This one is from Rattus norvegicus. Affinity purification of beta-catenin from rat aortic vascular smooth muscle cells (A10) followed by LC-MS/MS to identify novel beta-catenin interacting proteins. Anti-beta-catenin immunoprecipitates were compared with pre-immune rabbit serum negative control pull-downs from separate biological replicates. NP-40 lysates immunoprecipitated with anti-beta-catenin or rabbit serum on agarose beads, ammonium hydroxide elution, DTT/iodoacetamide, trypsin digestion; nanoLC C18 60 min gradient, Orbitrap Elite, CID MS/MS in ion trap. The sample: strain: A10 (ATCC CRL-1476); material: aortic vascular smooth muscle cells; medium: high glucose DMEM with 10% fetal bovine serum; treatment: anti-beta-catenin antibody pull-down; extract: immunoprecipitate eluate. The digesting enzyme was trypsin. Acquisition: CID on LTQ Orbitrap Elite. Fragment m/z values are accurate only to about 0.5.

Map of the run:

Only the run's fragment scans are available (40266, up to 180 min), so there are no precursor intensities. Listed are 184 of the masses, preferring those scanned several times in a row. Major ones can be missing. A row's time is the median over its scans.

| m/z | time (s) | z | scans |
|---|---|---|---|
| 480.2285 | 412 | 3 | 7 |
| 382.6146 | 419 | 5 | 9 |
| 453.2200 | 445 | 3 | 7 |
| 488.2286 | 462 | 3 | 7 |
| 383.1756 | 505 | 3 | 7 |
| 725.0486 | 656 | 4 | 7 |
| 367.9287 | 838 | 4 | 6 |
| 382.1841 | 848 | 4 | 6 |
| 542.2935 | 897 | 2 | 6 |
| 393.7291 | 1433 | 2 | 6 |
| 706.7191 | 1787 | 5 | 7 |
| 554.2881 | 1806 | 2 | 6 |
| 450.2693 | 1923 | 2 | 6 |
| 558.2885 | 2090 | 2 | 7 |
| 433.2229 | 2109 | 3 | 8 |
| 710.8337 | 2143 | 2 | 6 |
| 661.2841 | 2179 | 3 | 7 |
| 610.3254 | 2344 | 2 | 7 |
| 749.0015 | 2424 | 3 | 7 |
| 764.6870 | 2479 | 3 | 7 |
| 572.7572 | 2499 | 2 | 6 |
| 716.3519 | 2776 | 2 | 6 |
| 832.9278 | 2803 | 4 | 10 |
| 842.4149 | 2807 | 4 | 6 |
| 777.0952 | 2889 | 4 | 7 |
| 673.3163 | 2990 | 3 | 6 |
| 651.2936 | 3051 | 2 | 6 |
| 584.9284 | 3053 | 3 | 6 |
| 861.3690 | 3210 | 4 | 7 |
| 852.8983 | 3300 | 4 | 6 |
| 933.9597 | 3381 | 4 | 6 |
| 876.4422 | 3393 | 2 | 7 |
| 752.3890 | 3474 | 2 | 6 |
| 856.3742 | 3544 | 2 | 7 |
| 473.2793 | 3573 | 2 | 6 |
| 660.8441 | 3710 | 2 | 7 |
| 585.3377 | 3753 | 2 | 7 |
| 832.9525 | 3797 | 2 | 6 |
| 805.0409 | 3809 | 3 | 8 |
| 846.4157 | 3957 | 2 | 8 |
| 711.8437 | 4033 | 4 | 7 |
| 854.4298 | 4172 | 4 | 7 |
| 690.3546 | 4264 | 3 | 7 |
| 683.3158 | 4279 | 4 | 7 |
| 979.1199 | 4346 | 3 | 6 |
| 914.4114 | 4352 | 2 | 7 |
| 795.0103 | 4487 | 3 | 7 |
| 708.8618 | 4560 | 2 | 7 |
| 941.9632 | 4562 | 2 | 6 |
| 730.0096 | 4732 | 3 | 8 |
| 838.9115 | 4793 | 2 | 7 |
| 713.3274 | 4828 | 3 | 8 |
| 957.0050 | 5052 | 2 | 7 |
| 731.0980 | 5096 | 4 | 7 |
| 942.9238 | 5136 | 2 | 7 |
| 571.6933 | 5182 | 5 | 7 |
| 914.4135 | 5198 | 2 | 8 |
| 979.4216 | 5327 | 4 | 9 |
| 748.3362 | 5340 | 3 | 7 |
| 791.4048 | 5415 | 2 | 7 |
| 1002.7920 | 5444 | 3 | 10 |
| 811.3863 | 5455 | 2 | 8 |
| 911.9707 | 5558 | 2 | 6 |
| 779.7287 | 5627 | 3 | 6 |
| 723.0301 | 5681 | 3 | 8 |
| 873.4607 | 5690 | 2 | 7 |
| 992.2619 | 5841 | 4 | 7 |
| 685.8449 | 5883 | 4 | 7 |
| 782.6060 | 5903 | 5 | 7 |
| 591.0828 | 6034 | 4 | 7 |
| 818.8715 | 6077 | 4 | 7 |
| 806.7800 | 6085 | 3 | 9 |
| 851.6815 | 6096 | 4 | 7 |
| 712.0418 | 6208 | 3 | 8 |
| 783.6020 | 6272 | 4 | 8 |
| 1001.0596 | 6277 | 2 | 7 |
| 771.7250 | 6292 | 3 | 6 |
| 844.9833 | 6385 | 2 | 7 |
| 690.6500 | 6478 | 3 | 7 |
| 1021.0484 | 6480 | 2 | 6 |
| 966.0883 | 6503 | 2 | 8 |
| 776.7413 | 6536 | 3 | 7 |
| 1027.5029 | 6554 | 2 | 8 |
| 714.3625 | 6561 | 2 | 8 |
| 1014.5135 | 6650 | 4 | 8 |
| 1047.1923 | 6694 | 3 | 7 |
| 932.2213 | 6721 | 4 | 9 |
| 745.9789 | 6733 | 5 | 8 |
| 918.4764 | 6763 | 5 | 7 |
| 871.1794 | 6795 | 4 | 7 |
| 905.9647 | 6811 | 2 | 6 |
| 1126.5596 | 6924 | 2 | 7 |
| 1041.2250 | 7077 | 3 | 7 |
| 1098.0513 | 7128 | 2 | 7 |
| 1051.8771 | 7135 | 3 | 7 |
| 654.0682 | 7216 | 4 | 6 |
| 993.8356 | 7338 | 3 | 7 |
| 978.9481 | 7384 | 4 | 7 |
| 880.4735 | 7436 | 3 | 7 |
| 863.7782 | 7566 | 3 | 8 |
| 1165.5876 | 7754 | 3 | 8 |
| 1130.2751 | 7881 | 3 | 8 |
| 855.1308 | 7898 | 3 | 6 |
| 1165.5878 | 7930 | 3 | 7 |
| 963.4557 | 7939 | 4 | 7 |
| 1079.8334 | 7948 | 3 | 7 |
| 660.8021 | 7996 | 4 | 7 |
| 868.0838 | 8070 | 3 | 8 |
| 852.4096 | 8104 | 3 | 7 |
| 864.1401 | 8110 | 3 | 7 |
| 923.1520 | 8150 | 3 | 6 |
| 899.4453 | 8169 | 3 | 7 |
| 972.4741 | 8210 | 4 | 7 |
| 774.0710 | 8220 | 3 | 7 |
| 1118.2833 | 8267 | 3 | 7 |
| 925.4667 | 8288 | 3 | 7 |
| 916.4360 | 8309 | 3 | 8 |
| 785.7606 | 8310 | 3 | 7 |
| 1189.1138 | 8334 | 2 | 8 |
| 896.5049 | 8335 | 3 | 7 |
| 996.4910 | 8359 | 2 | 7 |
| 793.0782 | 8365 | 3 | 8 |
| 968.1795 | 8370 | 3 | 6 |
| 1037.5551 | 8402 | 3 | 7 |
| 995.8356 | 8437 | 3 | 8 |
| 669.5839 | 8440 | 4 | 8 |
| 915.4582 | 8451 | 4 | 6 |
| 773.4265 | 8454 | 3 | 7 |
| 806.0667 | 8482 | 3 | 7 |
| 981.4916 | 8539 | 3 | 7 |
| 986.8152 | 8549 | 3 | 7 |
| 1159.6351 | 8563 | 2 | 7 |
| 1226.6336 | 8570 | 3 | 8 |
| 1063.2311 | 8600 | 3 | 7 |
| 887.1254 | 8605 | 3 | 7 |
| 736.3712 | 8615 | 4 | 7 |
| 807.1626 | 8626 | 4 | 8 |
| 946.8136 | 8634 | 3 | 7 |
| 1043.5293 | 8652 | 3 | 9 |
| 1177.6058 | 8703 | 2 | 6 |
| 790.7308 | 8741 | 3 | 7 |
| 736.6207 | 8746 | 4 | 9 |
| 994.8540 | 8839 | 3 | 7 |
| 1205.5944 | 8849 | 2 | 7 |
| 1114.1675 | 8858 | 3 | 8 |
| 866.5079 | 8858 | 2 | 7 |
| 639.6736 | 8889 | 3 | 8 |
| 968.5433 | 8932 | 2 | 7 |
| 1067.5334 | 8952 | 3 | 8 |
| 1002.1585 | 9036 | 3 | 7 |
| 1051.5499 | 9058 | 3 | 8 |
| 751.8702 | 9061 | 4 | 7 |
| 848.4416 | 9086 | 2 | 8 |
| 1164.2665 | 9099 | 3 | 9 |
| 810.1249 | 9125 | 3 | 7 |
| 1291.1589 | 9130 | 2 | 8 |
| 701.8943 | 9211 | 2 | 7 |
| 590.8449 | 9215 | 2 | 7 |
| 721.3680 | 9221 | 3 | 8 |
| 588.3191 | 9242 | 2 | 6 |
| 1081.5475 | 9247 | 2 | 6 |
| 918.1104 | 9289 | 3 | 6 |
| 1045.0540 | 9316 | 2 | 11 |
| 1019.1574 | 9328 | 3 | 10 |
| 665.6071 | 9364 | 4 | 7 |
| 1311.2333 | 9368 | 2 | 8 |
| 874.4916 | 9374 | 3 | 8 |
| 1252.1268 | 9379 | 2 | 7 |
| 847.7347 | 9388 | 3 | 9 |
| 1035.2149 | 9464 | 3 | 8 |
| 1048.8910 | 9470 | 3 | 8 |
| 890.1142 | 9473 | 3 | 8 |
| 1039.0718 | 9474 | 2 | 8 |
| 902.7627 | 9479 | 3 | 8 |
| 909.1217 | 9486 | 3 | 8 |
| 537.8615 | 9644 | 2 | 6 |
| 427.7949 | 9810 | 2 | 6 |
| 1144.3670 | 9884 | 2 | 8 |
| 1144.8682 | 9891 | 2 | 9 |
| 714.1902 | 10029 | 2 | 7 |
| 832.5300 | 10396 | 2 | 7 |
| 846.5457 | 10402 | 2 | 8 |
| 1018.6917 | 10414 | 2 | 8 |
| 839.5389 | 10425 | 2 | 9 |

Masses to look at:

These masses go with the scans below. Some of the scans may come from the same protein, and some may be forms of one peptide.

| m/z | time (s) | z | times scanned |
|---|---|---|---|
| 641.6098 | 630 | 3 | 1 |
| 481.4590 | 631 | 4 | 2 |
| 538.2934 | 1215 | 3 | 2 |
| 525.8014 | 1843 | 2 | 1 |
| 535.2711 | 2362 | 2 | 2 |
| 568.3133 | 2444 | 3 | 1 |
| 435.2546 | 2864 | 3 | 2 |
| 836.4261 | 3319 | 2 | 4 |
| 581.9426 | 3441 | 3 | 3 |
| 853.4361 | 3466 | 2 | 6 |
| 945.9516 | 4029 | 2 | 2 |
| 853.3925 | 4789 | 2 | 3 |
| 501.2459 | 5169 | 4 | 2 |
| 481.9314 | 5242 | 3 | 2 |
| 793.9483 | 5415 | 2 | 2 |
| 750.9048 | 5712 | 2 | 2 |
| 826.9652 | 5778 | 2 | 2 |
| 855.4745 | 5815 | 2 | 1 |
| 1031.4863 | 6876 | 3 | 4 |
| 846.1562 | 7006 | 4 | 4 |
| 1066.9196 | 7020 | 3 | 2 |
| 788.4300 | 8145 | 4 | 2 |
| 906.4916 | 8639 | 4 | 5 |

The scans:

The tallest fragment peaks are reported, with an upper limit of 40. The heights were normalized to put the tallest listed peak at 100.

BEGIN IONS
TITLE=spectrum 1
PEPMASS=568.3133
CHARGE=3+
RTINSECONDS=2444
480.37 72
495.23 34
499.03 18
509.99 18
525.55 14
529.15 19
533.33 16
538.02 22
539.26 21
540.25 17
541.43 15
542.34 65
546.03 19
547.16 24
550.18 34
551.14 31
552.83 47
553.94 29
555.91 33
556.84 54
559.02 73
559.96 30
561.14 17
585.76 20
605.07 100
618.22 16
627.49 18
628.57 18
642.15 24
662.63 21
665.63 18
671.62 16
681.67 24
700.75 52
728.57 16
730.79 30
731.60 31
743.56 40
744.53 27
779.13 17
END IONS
Peak annotations: {"y7": 743.56, "y9²⁺ +RP": 499.03, "y11²⁺ +PD": 605.07, "y12²⁺ +D": 662.63, "y13²⁺ +H": 730.79, "b4": 495.23, "b13²⁺": 728.57, "b14²⁺ +T": 779.13, "y10²⁺ or b10-H2O²⁺": 556.84}
Peptide candidates:
- [Carbamidomethyl]-GQHDPDRPIGVLLTK (confidence 55%)
- GQH[Carbamidomethyl]DPDRPIGVLLTK (confidence 5%)
Localization is not certain.
Protein: Tight junction protein 2 (Tjp2, A0ABK0LFN1), if the peptide is right

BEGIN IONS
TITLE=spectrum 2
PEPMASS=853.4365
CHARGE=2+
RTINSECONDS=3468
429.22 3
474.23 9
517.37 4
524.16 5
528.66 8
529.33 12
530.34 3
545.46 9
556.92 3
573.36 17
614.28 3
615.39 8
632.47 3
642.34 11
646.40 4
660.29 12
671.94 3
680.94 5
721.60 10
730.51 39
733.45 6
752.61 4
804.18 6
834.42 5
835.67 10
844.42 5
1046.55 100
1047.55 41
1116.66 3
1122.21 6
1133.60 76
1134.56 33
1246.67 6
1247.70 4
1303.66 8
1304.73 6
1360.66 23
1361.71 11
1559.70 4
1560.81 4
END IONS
Peak annotations: {"y4": 517.37, "y5 +E": 646.40, "y6 +S": 733.45, "y7 +T": 834.42, "y9 +PD": 1046.55, "y10 +S": 1133.60, "y11 +L": 1246.67, "y12 +G": 1303.66, "y13 +G": 1360.66, "y13²⁺": 680.94, "y14²⁺ +V": 730.51, "y15²⁺ +F": 804.18, "b6": 573.36, "b7 +S": 660.29, "b15": 1559.70, "y10-NH3": 1116.66, "y13-H2O²⁺": 671.94, "y14-H2O²⁺": 721.60, "b7-H2O": 642.34, "a6": 545.46, "a7": 632.47, "y9 isotope": 1047.55, "y10 isotope": 1134.56, "y11 isotope": 1247.70, "y12 isotope": 1304.73, "y13 isotope": 1361.71, "b15 isotope": 1560.81}
Peptide candidates:
- VFVGGLSPDTSEEQIK (confidence 99%)
Protein: Heterogeneous nuclear ribonucleoprotein D-like (Hnrnpdl, Q3SWU3)

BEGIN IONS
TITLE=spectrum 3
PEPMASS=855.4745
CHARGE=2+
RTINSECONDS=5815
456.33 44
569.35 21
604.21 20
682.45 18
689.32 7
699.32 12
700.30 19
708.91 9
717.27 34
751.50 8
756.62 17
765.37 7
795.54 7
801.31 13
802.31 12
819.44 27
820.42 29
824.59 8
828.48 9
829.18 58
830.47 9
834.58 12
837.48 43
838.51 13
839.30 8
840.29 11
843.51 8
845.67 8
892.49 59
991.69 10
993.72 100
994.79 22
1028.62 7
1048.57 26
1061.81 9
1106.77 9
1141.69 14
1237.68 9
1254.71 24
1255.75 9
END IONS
Peak annotations: {"y4": 456.33, "y5 +I": 569.35, "y6 +L": 682.45, "y7 +L": 795.54, "y9 +PT": 993.72, "y10 +I": 1106.77, "b5": 604.21, "b6 +I": 717.27, "b9 +PTL": 1028.62, "b10 +L": 1141.69, "b11 +I": 1254.71, "b6-H2O": 699.32, "b6-NH3": 700.30, "b11-NH3": 1237.68, "a6": 689.32, "y9 isotope": 994.79, "b11 isotope": 1255.75}
Peptide candidates:
- [Carbamidomethyl]-SENTDIPTLLIPAIR (confidence 20%)
- SENTD[Carbamidomethyl]IPTLLIPAIR (confidence 5%)
- SE[Carbamidomethyl]NTDIPTLLIPAIR (confidence 5%)
Localization is not certain.
Protein: Heparan sulfate proteoglycan 2 (Hspg2, F1LTJ5), if the peptide is right

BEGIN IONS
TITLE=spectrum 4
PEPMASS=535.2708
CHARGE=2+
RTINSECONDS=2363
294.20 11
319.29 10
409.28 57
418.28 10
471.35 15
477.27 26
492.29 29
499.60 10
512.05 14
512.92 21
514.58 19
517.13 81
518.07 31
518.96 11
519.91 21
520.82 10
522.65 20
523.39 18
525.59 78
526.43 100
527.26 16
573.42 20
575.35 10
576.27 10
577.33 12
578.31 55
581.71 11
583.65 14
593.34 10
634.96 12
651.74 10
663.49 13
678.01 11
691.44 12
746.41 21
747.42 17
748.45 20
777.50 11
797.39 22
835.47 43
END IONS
Peak annotations: {"y4": 477.27, "y5 +T": 578.31, "y6 +I": 691.44, "y7 +G": 748.45, "y8 +S": 835.47, "y8²⁺": 418.28, "b5": 492.29, "b6 +T": 593.34, "b6-H2O": 575.35, "a3": 294.20, "parent-H2O²⁺": 526.43}
Peptide candidates:
- FSSGITGC[Carbamidomethyl]LK (confidence 99%)
Protein: Heparan sulfate proteoglycan 2 (Hspg2, F1LTJ5)

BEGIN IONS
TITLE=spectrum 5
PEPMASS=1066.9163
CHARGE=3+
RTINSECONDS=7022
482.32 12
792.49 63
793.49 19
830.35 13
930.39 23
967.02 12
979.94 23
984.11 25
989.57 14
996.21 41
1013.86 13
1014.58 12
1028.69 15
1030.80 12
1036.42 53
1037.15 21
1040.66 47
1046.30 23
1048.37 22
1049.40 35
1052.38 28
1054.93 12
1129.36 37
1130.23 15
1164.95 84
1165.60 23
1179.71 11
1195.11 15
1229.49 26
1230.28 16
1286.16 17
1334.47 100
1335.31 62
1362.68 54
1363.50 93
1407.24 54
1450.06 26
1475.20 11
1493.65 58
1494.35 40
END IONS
Peak annotations: {"y4": 482.32, "y8": 792.49, "y10 +HV": 1028.69, "y17²⁺": 830.35, "y19²⁺ +SI": 930.39, "y20²⁺ +V": 979.94, "y23²⁺ +SVL": 1129.36, "y24²⁺ +A": 1164.95, "y25²⁺ +E": 1229.49, "y26²⁺ +L": 1286.16, "y27²⁺ +P": 1334.47, "y28²⁺ +G": 1363.50, "y29²⁺ +S": 1407.24, "y30²⁺ +S": 1450.06, "y31²⁺ +S": 1493.65, "y31³⁺": 996.21, "b25-H2O²⁺": 1195.11, "b22²⁺ or y21²⁺": 1036.42, "y8 isotope": 793.49}
Peptide candidates:
- VLSSSGPLEASVLVSITASASN[Deamidated]VHVPGGVPPIR (confidence 85%)
Protein: Heparan sulfate proteoglycan 2 (Hspg2, F1LTJ5)

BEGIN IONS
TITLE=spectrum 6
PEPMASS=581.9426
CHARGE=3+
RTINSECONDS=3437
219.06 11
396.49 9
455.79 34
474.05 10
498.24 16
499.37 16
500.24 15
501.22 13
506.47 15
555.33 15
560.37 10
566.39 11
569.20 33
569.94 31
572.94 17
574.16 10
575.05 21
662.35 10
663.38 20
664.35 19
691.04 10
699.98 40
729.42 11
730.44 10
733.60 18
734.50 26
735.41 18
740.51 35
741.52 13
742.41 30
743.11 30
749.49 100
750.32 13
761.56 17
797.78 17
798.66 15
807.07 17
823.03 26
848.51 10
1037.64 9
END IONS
Peak annotations: {"y13²⁺": 699.98, "y14²⁺ +V": 749.49, "y15²⁺ +F": 823.03, "b9²⁺": 455.79, "b10²⁺ +T": 506.47, "b14²⁺": 743.11, "y4-H2O": 499.37, "y12-H2O²⁺": 662.35, "y13-H2O²⁺": 691.04, "y14-H2O²⁺": 740.51, "b6-H2O": 555.33, "a2": 219.06}
Peptide candidates:
- VFVGGLSPDTSEEQIK + a calcium ion in place of two protons (+37.947 Da) (site open) (confidence 40%)
Protein: Heterogeneous nuclear ribonucleoprotein D-like (Hnrnpdl, Q3SWU3), if the peptide is right

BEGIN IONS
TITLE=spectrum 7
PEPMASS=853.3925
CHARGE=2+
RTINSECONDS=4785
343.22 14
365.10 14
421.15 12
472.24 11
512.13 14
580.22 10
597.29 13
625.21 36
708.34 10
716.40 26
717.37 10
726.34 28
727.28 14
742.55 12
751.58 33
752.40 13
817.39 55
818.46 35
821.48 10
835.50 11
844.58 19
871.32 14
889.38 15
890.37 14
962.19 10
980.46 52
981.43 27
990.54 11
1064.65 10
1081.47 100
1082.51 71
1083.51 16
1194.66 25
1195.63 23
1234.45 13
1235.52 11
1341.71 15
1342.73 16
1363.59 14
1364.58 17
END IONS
Peak annotations: {"y3 +PVK": 343.22, "y4 +E": 472.24, "y6 +DE": 716.40, "y7 +T": 817.39, "y8 +Y": 980.46, "y9 +T": 1081.47, "y10 +I": 1194.66, "y11 +F": 1341.71, "y12²⁺ +C[Carbamidomethyl]": 751.58, "b3 +GFC[Carbamidomethyl]": 365.10, "b4 +F": 512.13, "b5 +I": 625.21, "b6 +T": 726.34, "b7 +Y": 889.38, "b8 +T": 990.54, "b10 +DE": 1234.45, "b11 +E": 1363.59, "b6-H2O": 708.34, "b7-H2O": 871.32, "a5": 597.29, "parent-H2O²⁺": 844.58, "y6 isotope": 717.37, "b6 isotope": 727.28, "y7 isotope": 818.46, "y8 isotope": 981.43, "y9 isotope": 1082.51, "y10 isotope": 1195.63, "b10 isotope": 1235.52, "y11 isotope": 1342.73}
Peptide candidates:
- GFC[Carbamidomethyl]FITYTDEEPVK (confidence 99%)
Protein: Heterogeneous nuclear ribonucleoprotein D-like (Hnrnpdl, Q3SWU3)

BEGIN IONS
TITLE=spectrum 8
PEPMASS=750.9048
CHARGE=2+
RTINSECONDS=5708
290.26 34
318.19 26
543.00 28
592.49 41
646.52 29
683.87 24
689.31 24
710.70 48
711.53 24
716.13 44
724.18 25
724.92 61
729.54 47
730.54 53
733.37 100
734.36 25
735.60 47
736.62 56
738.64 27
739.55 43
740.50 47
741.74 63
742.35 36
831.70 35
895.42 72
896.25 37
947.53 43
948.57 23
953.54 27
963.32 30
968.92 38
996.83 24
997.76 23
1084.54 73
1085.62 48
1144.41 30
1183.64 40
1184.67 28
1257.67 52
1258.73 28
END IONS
Peak annotations: {"y8": 947.53, "y9 +H": 1084.54, "y9²⁺": 543.00, "y10 +V": 1183.64, "y10²⁺": 592.49, "b2 +[Carbamidomethyl]-FL": 318.19, "b6": 740.50, "b10": 1257.67, "a2": 290.26, "parent-H2O²⁺": 741.74, "y8 isotope": 948.57, "y9 isotope": 1085.62, "y10 isotope": 1184.67, "b10 isotope": 1258.73}
Peptide candidates:
- [Carbamidomethyl]-FLVHDAFWALPK (confidence 55%)
Protein: Heparan sulfate proteoglycan 2 (Hspg2, F1LTJ5), if the peptide is right

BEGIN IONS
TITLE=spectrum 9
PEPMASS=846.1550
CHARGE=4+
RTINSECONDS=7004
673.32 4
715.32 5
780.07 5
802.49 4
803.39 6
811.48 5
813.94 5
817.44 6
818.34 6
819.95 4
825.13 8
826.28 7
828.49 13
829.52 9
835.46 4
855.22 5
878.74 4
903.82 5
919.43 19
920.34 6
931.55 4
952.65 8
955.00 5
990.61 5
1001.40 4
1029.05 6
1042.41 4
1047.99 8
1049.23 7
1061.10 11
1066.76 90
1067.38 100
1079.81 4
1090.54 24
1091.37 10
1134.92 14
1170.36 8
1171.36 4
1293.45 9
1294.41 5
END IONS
Peak annotations: none made
Peptide candidates: no reliable match

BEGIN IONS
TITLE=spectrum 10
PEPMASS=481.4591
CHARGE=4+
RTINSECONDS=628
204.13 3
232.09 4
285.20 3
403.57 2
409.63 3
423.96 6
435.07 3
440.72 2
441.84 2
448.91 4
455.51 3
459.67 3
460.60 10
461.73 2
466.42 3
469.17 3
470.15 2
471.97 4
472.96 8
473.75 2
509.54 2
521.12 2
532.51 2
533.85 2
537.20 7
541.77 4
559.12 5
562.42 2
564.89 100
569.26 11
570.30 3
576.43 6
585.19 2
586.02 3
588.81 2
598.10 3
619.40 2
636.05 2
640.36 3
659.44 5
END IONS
Peak annotations: {"y4": 569.26, "y15³⁺": 564.89, "b2 +C[Carbamidomethyl]A": 232.09, "b11²⁺": 585.19, "a2": 204.13, "y4 isotope": 570.30}
Peptide candidates:
- C[Carbamidomethyl]APGYHGNPSQGQPC[Carbamidomethyl]HR (confidence 99%)
Protein: Heparan sulfate proteoglycan 2 (Hspg2, F1LTJ5)

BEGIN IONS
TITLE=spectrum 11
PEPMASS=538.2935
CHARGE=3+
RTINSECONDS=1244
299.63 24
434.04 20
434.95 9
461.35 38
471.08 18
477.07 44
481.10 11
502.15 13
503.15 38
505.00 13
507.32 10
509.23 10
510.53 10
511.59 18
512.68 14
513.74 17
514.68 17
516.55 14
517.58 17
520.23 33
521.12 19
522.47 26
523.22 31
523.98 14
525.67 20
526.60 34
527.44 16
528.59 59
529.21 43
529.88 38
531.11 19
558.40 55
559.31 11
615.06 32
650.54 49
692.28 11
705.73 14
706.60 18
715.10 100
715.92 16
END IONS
Peak annotations: {"y8²⁺": 461.35, "y9²⁺ +H[Carbamidomethyl]": 558.40, "y10²⁺ +L": 615.06, "y11²⁺ +A": 650.54, "y12²⁺ +E": 715.10, "y12³⁺": 477.07, "b6": 692.28}
Peptide candidates:
- AIEALH[Carbamidomethyl]GHELRPGR (confidence 25%)
- AIEALHGH[Carbamidomethyl]ELRPGR (confidence 10%)
Localization is not certain.
Protein: RNA-binding protein 14 (Rbm14, M0R9Q1), if the peptide is right

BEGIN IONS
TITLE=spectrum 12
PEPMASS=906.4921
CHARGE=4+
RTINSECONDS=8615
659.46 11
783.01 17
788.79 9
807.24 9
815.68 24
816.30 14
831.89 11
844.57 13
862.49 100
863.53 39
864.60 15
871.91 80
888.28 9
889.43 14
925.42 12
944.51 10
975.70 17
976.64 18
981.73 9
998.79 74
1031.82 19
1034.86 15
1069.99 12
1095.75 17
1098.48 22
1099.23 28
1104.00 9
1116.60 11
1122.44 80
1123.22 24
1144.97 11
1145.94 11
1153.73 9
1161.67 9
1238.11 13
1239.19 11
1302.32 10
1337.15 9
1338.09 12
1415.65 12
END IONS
Peak annotations: {"y8": 862.49, "y9 +L": 975.70, "y11 +SV": 1161.67, "y16²⁺": 807.24, "y19²⁺ +IVH": 981.73, "y22²⁺ +VNL": 1144.97, "y24²⁺ +SV": 1238.11, "y26²⁺ +AQ": 1337.15, "y28²⁺ +GV": 1415.65, "y32³⁺": 1098.48, "b17²⁺": 888.28, "b20²⁺ +VHG": 1034.86, "y33³⁺ or b22-H2O²⁺": 1122.44, "y8 isotope": 863.53}
Peptide candidates:
- C[Carbamidomethyl]VASNVYGVAQSVVNLIVHGPPTVSVLPEGPVHVK (confidence 90%)
Protein: Heparan sulfate proteoglycan 2 (Hspg2, F1LTJ5)

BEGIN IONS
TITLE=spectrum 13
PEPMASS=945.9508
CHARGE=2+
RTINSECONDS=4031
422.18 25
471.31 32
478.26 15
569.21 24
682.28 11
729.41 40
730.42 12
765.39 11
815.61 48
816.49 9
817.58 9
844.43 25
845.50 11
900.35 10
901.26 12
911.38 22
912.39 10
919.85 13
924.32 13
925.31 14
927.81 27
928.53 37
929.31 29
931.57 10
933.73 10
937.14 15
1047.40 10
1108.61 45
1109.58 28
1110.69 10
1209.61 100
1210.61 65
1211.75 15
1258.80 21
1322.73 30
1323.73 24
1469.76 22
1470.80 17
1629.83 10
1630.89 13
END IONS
Peak annotations: {"y4": 471.31, "y6 +EE": 729.41, "y7 +D": 844.43, "y9 +YT": 1108.61, "y10 +T": 1209.61, "y11 +I": 1322.73, "y12 +F": 1469.76, "y13 +C[Carbamidomethyl]": 1629.83, "y13²⁺": 815.61, "b3 +[Carbamidomethyl]-GFC[Carbamidomethyl]": 422.18, "b4 +F": 569.21, "b5 +I": 682.28, "b8 +TYT": 1047.40, "b6-H2O": 765.39, "y8-NH3 or b7-H2O": 928.53, "parent-H2O²⁺": 937.14, "y6 isotope": 730.42, "y7 isotope": 845.50, "y9 isotope": 1109.58, "y10 isotope": 1210.61, "y11 isotope": 1323.73, "y12 isotope": 1470.80}
Peptide candidates:
- [Carbamidomethyl]-GFC[Carbamidomethyl]FITYTDEEPVKK (confidence 70%)
Protein: Heterogeneous nuclear ribonucleoprotein D-like (Hnrnpdl, Q3SWU3), if the peptide is right

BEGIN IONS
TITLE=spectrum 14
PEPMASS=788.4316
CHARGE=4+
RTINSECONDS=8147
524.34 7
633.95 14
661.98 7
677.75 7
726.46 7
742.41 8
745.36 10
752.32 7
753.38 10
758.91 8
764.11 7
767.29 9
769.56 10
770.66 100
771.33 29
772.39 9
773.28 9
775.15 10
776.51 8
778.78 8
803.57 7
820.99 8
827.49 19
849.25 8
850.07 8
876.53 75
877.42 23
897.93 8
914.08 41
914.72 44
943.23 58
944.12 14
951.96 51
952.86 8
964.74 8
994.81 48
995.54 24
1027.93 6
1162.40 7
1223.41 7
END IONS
Peak annotations: none made
Peptide candidates: no confident match

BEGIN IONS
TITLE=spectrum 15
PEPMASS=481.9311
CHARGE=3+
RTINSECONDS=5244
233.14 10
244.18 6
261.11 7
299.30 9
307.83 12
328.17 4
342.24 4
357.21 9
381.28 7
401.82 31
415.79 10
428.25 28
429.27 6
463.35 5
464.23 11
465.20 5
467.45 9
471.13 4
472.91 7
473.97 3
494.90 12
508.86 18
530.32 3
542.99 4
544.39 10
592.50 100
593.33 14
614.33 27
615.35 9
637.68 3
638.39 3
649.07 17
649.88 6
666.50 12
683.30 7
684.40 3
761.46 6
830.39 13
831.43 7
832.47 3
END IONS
Peak annotations: {"y2 +PK": 244.18, "y3 +L": 357.21, "y4 +A": 428.25, "y5 +W": 614.33, "y5²⁺": 307.83, "y6 +F": 761.46, "y6²⁺": 381.28, "y9²⁺ +HDA": 542.99, "y10²⁺ +V": 592.50, "y11²⁺ +L": 649.07, "b2 +FL": 261.11, "b6": 683.30, "b7 +F": 830.39, "b7²⁺": 415.79, "b8²⁺ +W": 508.86, "b9²⁺ +A": 544.39, "a2": 233.14, "y4 isotope": 429.27, "y5 isotope": 615.35, "b6 isotope": 684.40, "b7 isotope": 831.43}
Peptide candidates:
- FLVHDAFWALPK (confidence 99%)
Protein: Heparan sulfate proteoglycan 2 (Hspg2, F1LTJ5)

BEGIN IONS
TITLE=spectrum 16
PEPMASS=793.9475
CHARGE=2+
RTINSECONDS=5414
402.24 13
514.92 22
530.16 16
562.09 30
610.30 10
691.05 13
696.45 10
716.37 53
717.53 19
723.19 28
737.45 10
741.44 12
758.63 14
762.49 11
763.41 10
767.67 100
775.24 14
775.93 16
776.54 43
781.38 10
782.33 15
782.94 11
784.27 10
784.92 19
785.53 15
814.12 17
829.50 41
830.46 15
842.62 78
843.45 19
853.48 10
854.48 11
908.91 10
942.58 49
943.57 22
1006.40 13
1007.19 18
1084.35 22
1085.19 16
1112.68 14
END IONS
Peak annotations: {"y4": 402.24, "y6 +WQ": 716.37, "y7 +L": 829.50, "y8 +L": 942.58, "y10 +GL": 1112.68, "b8-NH3": 741.44, "b9-H2O": 853.48, "b9-NH3": 854.48, "parent-H2O²⁺": 784.92, "y6 isotope": 717.53, "y7 isotope": 830.46, "y8 isotope": 943.57}
Peptide candidates:
- TSTANGLLLWQGVVK (confidence 90%)
Protein: Heparan sulfate proteoglycan 2 (Hspg2, F1LTJ5)

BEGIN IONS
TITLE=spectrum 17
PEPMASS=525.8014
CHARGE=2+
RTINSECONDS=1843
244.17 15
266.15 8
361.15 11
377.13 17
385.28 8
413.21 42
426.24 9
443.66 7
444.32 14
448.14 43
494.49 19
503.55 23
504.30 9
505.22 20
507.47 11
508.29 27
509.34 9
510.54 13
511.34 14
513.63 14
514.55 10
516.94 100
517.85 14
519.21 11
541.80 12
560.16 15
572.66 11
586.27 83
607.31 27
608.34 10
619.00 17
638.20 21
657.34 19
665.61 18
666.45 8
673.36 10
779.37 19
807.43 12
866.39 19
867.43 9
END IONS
Peak annotations: none made
Peptide candidates: unknown

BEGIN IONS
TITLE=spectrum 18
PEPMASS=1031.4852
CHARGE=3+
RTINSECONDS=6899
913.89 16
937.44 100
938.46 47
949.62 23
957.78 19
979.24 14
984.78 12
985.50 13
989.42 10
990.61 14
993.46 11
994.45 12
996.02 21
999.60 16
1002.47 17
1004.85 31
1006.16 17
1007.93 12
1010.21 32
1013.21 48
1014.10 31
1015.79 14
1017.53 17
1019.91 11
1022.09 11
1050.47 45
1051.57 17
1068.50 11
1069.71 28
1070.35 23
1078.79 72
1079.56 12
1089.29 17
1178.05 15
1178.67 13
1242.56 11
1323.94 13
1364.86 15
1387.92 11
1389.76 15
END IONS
Peak annotations: {"y8": 937.44, "y9 +L": 1050.47, "y10 +Q": 1178.67, "y16²⁺": 1010.21, "b9": 1017.53, "b17²⁺": 1022.09, "b18²⁺ +L": 1078.79, "b22²⁺": 1323.94, "b23²⁺ +Q": 1387.92, "b9-H2O": 999.60, "b17-H2O²⁺": 1013.21, "y8 isotope": 938.46, "y9 isotope": 1051.57}
Peptide candidates:
- LSFSNFAHLGQESFYWQLPETYQGDK (confidence 90%)
Protein: Heparan sulfate proteoglycan 2 (Hspg2, F1LTJ5)

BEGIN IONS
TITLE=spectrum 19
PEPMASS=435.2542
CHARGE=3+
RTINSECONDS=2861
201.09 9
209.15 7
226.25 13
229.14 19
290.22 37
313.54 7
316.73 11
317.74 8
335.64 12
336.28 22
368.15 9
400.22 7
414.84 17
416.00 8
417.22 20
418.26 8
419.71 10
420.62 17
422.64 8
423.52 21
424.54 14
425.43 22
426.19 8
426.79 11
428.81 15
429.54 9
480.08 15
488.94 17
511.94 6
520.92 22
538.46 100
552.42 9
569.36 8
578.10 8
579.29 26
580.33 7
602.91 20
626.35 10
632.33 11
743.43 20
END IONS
Peak annotations: {"y5": 579.29, "y5²⁺": 290.22, "y7²⁺ +GV": 368.15, "y9²⁺ +QI": 488.94, "y10²⁺ +V": 538.46, "y11²⁺ +E": 602.91, "b2 +VE": 229.14, "b5 +VQI": 569.36, "b6 +G": 626.35, "b6²⁺": 313.54, "a2": 201.09, "parent-H2O³⁺": 429.54, "y5 isotope": 580.33}
Peptide candidates:
- VEVQIGVPGHLR (confidence 99%)
Protein: Lysyl oxidase homolog (Loxl3, A0ABK0KZT2)

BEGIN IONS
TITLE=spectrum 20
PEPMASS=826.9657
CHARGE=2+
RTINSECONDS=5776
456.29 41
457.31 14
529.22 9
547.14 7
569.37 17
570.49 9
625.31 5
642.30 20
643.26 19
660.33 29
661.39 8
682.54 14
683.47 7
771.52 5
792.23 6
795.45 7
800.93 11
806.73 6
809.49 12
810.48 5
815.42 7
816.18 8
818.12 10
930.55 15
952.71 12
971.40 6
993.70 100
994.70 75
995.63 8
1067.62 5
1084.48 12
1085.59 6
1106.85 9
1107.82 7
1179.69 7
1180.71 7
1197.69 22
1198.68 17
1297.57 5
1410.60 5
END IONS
Peak annotations: {"y4": 456.29, "y5 +I": 569.37, "y6 +L": 682.54, "y7 +L": 795.45, "y9 +PT": 993.70, "y10 +I": 1106.85, "b5": 547.14, "b6 +I": 660.33, "b9 +PTL": 971.40, "b10 +L": 1084.48, "b11 +I": 1197.69, "b5-H2O": 529.22, "b6-H2O": 642.30, "b10-NH3": 1067.62, "b11-H2O": 1179.69, "parent-H2O²⁺": 818.12, "y4 isotope": 457.31, "b6 isotope": 661.39, "y6 isotope": 683.47, "y9 isotope": 994.70, "b10 isotope": 1085.59, "y10 isotope": 1107.82, "b11 isotope": 1198.68}
Peptide candidates:
- SENTDIPTLLIPAIR (confidence 90%)
Protein: Heparan sulfate proteoglycan 2 (Hspg2, F1LTJ5)

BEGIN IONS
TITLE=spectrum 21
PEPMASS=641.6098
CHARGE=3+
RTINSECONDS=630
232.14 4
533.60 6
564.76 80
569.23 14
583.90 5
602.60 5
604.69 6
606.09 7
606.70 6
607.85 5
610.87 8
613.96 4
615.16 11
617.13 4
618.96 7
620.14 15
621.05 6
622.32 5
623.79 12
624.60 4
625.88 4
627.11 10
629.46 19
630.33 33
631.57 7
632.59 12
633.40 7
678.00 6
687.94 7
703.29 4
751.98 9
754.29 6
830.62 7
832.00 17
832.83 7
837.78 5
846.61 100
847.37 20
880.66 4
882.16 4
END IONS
The same neutral mass as scan 10, in a different charge state and at about the same time. The peaks in common include scan 10's b2, y4 and y15³⁺.
Peak annotations: {"y4": 569.23, "y6 +GQ": 754.29, "y12²⁺": 687.94, "y15²⁺ +PGY": 846.61, "y15³⁺": 564.76, "b2 +C[Carbamidomethyl]A": 232.14, "b12²⁺": 613.96, "b13²⁺ +Q": 678.00}
Peptide candidates:
- C[Carbamidomethyl]APGYHGNPSQGQPC[Carbamidomethyl]HR (confidence 99%)
Protein: Heparan sulfate proteoglycan 2 (Hspg2, F1LTJ5)

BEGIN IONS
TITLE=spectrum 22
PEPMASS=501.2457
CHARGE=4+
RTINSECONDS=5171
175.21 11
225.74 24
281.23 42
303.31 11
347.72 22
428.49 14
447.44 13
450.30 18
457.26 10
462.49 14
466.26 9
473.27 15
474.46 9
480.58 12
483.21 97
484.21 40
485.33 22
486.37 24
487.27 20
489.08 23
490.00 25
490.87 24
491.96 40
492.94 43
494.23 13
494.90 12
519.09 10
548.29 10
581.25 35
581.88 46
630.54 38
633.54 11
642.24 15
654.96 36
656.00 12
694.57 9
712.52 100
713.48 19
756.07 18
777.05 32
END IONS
Peak annotations: {"y1 +R": 175.21, "y2 +K": 303.31, "y3 +F": 450.30, "y3²⁺": 225.74, "y5 +DE": 694.57, "y5²⁺": 347.72, "y16³⁺": 630.54, "b9²⁺": 483.21, "b12²⁺ +ITE": 654.96, "b13²⁺ +D": 712.52, "b14²⁺ +E": 777.05, "b11-H2O²⁺ or y15³⁺": 581.25}
Peptide candidates:
- LFVGNLPADITEDEFKR + a calcium ion in place of two protons (+37.947 Da) (site open) (confidence 90%)
Protein: Splicing factor proline and glutamine rich (Sfpq, A0ABZ3NND6)

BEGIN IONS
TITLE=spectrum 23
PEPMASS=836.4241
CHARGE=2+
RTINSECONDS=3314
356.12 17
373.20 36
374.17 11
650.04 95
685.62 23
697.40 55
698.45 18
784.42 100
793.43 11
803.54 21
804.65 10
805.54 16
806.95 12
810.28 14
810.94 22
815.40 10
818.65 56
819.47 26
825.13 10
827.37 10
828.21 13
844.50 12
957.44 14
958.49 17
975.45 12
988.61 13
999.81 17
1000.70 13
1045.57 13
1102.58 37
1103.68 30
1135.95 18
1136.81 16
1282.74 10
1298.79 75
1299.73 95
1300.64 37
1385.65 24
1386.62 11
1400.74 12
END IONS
Peak annotations: {"y3 +TPR": 373.20, "y6 +PNI": 697.40, "y7 +F": 844.50, "y9 +GS": 988.61, "y10 +G": 1045.57, "y11 +G": 1102.58, "y13 +PV": 1298.79, "y13²⁺": 650.04, "y14²⁺ +A": 685.62, "b4": 374.17, "b11": 975.45, "b14 +PNI": 1299.73, "b15 +T": 1400.74, "b4-H2O": 356.12, "b11-H2O": 957.44, "b14-NH3": 1282.74, "parent-H2O²⁺": 827.37, "y6 isotope": 698.45, "y11 isotope": 1103.68, "b14 isotope": 1300.64}
Peptide candidates:
- [Carbamidomethyl]-GSTAPVGGGSFPNITPR (confidence 65%)
Protein: Protein disulfide-isomerase A6 (Pdia6, Q63081), if the peptide is right

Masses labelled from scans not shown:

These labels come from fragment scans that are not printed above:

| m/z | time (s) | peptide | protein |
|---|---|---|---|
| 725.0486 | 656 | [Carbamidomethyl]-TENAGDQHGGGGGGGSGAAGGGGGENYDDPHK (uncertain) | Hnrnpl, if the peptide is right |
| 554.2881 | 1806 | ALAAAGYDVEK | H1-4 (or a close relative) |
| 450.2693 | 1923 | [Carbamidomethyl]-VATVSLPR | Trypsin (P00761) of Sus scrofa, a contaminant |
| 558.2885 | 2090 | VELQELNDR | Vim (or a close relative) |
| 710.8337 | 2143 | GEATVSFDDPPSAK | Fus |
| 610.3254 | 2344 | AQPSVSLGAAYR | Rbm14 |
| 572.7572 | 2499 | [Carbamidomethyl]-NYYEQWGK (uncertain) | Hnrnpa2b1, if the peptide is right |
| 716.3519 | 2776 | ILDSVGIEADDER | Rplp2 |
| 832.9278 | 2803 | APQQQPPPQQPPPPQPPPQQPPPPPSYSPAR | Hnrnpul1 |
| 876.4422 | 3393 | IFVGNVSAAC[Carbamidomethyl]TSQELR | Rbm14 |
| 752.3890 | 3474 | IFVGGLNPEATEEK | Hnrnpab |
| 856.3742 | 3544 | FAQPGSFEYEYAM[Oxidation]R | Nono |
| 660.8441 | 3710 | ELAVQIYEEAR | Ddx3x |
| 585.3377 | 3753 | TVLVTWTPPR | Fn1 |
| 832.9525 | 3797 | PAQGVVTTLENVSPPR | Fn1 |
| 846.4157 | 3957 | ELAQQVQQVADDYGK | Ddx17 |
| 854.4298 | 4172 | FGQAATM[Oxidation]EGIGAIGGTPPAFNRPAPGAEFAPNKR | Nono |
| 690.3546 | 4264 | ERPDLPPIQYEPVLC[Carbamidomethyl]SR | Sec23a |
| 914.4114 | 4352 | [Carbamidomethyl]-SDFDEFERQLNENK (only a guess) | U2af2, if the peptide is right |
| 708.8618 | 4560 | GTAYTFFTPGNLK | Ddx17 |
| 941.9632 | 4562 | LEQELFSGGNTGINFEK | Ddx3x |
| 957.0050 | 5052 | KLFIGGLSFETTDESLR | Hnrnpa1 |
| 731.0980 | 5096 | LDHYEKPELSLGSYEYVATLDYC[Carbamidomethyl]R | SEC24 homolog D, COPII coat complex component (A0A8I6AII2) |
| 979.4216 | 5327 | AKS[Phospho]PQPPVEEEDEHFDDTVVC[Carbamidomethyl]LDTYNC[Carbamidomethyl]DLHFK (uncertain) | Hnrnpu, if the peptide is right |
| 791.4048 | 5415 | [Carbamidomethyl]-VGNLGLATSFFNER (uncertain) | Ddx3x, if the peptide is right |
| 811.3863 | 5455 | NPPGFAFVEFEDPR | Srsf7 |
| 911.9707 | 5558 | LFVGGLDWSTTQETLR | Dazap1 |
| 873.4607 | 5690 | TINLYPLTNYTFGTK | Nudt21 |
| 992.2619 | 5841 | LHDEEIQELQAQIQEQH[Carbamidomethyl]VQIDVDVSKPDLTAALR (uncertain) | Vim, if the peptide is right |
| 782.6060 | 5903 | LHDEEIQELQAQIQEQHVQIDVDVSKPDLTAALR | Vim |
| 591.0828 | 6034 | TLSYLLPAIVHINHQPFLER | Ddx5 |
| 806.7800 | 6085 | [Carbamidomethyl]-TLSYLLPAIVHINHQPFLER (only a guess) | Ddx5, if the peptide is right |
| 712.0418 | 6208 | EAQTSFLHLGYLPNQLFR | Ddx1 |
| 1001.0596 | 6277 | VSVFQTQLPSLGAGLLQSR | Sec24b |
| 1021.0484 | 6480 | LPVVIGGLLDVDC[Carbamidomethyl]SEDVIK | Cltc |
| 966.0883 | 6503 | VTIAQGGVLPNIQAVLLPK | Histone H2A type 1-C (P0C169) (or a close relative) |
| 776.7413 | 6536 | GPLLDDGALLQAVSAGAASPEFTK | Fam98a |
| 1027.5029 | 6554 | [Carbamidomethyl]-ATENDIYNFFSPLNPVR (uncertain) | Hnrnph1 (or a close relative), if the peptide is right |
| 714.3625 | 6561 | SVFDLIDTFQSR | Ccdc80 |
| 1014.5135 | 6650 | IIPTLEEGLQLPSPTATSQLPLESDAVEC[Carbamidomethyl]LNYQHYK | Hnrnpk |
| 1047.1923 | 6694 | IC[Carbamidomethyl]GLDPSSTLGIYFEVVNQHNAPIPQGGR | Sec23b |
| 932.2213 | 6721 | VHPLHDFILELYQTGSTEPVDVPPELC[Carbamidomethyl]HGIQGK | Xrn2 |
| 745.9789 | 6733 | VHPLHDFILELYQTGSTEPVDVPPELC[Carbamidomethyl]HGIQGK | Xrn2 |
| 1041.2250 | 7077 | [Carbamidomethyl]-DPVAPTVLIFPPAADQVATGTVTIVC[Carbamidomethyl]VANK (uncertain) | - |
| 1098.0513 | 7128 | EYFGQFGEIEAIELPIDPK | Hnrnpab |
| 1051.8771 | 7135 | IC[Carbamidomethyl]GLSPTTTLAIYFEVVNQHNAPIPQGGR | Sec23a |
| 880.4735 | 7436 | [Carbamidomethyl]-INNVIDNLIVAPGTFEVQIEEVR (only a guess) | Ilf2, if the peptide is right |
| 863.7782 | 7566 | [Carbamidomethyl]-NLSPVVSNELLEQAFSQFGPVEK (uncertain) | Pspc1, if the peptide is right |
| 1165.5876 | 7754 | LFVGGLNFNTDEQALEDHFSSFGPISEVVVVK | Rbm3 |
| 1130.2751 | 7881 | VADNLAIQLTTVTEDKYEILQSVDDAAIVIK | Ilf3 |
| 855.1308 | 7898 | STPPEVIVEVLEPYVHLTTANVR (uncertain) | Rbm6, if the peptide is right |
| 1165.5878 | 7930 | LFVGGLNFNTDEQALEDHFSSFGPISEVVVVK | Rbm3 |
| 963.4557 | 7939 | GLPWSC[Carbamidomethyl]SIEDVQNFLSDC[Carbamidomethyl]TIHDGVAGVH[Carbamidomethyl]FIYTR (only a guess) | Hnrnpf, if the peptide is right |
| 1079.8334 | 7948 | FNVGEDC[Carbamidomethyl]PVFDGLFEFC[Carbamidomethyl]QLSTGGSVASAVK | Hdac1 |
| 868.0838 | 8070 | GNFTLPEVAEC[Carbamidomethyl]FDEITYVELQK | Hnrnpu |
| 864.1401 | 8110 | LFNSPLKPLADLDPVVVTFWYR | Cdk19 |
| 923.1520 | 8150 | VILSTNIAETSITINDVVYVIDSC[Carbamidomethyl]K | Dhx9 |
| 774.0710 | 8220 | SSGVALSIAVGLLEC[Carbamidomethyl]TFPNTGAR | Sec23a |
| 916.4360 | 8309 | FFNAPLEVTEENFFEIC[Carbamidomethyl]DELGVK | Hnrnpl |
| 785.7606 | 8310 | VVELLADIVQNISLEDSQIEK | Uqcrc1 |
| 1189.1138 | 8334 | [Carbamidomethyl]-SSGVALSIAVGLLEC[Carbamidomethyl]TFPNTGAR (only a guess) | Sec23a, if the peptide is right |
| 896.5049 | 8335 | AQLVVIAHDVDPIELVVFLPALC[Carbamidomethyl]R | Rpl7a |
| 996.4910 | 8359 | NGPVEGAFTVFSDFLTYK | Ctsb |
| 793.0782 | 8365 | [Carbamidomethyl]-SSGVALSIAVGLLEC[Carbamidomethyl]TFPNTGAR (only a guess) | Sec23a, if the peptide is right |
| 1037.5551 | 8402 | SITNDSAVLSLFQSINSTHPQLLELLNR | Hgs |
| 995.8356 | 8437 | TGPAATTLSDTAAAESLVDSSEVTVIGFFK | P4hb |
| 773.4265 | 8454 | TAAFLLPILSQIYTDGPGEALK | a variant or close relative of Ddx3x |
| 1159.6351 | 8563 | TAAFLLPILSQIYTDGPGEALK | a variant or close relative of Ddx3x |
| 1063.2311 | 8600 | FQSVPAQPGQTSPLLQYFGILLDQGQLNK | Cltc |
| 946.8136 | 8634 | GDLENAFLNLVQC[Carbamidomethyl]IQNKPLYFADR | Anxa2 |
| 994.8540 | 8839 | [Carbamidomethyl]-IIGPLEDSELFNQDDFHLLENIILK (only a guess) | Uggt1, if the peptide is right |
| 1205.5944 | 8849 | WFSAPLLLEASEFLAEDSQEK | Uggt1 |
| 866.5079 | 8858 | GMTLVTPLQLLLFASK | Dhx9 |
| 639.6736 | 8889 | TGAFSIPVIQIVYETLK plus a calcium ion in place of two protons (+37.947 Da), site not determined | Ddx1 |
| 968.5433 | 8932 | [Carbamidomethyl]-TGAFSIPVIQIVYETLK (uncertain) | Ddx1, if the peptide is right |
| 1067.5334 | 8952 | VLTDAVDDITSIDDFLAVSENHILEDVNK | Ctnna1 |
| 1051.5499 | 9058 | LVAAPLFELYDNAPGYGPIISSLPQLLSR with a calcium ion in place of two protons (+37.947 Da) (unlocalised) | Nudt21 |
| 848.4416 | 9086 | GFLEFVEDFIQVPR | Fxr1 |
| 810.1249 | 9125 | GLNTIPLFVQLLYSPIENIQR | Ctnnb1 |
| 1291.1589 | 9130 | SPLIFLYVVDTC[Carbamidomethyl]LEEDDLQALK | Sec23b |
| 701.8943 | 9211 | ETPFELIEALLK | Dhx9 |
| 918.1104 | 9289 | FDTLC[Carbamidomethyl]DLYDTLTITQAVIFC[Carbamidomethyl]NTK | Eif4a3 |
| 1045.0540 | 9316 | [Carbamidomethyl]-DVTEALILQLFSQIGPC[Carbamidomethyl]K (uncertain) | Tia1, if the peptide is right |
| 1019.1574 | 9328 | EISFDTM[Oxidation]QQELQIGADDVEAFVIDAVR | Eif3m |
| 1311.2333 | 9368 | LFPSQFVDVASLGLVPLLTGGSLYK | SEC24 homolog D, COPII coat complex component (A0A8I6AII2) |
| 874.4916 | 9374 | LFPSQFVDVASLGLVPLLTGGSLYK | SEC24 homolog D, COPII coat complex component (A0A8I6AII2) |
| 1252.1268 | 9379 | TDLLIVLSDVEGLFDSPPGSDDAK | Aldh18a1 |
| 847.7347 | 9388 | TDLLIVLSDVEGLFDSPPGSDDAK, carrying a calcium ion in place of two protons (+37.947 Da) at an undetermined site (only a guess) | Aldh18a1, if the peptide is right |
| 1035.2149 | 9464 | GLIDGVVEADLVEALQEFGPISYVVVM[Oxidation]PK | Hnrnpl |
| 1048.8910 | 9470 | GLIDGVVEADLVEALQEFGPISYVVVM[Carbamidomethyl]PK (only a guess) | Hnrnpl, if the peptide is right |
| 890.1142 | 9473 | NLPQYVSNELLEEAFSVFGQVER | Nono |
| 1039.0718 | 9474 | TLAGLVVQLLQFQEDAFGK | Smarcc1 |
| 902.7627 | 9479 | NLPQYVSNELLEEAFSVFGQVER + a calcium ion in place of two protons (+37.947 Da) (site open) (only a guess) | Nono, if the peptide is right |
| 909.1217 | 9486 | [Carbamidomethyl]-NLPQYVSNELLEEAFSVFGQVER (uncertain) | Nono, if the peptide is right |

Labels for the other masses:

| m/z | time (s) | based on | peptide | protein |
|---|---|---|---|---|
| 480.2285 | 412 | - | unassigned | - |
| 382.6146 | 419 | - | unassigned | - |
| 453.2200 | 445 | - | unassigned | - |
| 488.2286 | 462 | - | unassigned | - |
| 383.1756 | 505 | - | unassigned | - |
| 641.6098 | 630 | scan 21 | C[Carbamidomethyl]APGYHGNPSQGQPC[Carbamidomethyl]HR | Hspg2 |
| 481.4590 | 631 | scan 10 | C[Carbamidomethyl]APGYHGNPSQGQPC[Carbamidomethyl]HR | Hspg2 |
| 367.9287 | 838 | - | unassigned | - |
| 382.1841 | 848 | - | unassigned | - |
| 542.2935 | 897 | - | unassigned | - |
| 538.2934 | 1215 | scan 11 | AIEALH[Carbamidomethyl]GHELRPGR (only a guess) | Rbm14, if the peptide is right |
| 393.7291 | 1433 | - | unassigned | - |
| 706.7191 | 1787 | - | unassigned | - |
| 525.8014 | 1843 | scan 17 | unassigned | - |
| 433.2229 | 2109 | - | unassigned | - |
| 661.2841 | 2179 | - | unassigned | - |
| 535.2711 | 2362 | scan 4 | FSSGITGC[Carbamidomethyl]LK | Hspg2 |
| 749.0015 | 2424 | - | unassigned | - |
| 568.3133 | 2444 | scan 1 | [Carbamidomethyl]-GQHDPDRPIGVLLTK (uncertain) | Tjp2, if the peptide is right |
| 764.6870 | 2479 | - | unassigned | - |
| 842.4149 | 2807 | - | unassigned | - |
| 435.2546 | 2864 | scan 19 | VEVQIGVPGHLR | Loxl3 |
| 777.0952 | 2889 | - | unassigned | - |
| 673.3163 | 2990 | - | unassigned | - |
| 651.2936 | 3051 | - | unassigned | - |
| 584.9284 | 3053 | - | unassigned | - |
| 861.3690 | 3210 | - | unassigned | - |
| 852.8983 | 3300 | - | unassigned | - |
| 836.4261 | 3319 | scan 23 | [Carbamidomethyl]-GSTAPVGGGSFPNITPR (uncertain) | Pdia6, if the peptide is right |
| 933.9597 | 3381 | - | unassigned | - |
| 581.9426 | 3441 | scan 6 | VFVGGLSPDTSEEQIK with a calcium ion in place of two protons (+37.947 Da); the site is not settled (only a guess) | Hnrnpdl, if the peptide is right |
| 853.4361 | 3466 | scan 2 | VFVGGLSPDTSEEQIK | Hnrnpdl |
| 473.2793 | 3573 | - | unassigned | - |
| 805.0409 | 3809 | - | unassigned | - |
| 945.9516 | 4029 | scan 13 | [Carbamidomethyl]-GFC[Carbamidomethyl]FITYTDEEPVKK (uncertain) | Hnrnpdl, if the peptide is right |
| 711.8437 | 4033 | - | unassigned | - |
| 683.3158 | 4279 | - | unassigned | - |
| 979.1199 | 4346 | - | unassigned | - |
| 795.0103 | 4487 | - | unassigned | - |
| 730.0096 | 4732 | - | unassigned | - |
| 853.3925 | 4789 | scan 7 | GFC[Carbamidomethyl]FITYTDEEPVK | Hnrnpdl |
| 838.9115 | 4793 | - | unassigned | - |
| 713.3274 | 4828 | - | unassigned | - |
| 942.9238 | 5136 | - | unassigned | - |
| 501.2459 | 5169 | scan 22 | LFVGNLPADITEDEFKR + a calcium ion in place of two protons (+37.947 Da) (site open) | Sfpq |
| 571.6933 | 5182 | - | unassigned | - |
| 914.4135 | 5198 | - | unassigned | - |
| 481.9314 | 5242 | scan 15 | FLVHDAFWALPK | Hspg2 |
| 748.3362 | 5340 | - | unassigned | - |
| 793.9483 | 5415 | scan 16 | TSTANGLLLWQGVVK | Hspg2 |
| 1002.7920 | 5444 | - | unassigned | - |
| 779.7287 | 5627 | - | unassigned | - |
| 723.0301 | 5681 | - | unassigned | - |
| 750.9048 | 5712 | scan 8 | [Carbamidomethyl]-FLVHDAFWALPK (uncertain) | Hspg2, if the peptide is right |
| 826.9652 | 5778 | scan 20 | SENTDIPTLLIPAIR | Hspg2 |
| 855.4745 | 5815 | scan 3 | [Carbamidomethyl]-SENTDIPTLLIPAIR (only a guess) | Hspg2, if the peptide is right |
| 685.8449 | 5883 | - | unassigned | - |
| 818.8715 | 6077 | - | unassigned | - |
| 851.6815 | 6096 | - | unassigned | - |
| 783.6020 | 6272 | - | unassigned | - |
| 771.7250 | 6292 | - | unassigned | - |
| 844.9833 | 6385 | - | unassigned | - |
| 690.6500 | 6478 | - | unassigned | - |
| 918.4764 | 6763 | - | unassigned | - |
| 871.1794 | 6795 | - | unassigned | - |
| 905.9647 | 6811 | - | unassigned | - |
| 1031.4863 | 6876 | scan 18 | LSFSNFAHLGQESFYWQLPETYQGDK | Hspg2 |
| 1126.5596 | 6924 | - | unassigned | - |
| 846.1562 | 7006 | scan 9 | unassigned | - |
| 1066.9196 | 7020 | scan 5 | VLSSSGPLEASVLVSITASASN[Deamidated]VHVPGGVPPIR | Hspg2 |
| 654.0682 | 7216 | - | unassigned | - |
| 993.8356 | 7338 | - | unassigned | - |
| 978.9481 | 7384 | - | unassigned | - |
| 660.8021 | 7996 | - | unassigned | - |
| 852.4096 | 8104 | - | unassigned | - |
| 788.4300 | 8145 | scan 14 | unassigned | - |
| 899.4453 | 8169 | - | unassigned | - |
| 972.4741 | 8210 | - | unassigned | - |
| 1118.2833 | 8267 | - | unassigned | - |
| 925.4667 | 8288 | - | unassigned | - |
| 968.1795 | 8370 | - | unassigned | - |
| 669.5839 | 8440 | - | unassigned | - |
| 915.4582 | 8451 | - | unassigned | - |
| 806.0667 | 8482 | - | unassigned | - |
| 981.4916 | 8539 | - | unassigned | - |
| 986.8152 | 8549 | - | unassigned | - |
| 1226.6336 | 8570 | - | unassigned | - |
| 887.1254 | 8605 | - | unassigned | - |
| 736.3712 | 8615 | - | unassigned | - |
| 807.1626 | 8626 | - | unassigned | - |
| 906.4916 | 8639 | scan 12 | C[Carbamidomethyl]VASNVYGVAQSVVNLIVHGPPTVSVLPEGPVHVK | Hspg2 |
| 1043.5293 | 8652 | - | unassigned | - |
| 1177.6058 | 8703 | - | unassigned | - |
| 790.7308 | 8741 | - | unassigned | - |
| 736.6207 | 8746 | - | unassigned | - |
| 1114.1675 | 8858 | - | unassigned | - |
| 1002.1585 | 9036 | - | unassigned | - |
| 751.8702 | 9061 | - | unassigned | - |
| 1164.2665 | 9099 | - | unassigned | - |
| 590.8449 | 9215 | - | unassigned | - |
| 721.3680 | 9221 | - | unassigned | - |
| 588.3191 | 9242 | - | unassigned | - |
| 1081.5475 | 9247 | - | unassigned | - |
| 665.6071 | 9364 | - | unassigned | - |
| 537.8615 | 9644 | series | probably a PEG-type polymer or detergent, in a series with steps of C2H4O | - |
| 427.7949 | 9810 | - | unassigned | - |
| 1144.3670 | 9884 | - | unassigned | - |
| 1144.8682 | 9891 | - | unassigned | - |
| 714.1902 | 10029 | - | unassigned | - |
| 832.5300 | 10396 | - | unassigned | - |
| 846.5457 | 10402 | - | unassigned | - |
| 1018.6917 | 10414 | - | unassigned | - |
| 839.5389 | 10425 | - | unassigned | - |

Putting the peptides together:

- Scans 2 and 7: 2 peptides of Heterogeneous nuclear ribonucleoprotein D-like (Hnrnpdl, Q3SWU3). These scans cover residues 138-153 and 178-191 of its 322 residues. Scans 6 and 13 may belong here too.
- Scans 4, 5, 10, 12, 15, 16, 18, 20 and 21: 8 peptides of Heparan sulfate proteoglycan 2 (Hspg2, F1LTJ5). These scans cover residues 605-616, 1265-1281, 1398-1423, 2017-2031, 2811-2843, 3104-3138, 4254-4268 and 4365-4374 of its 4408 residues. Scans 3 and 8 may belong here too.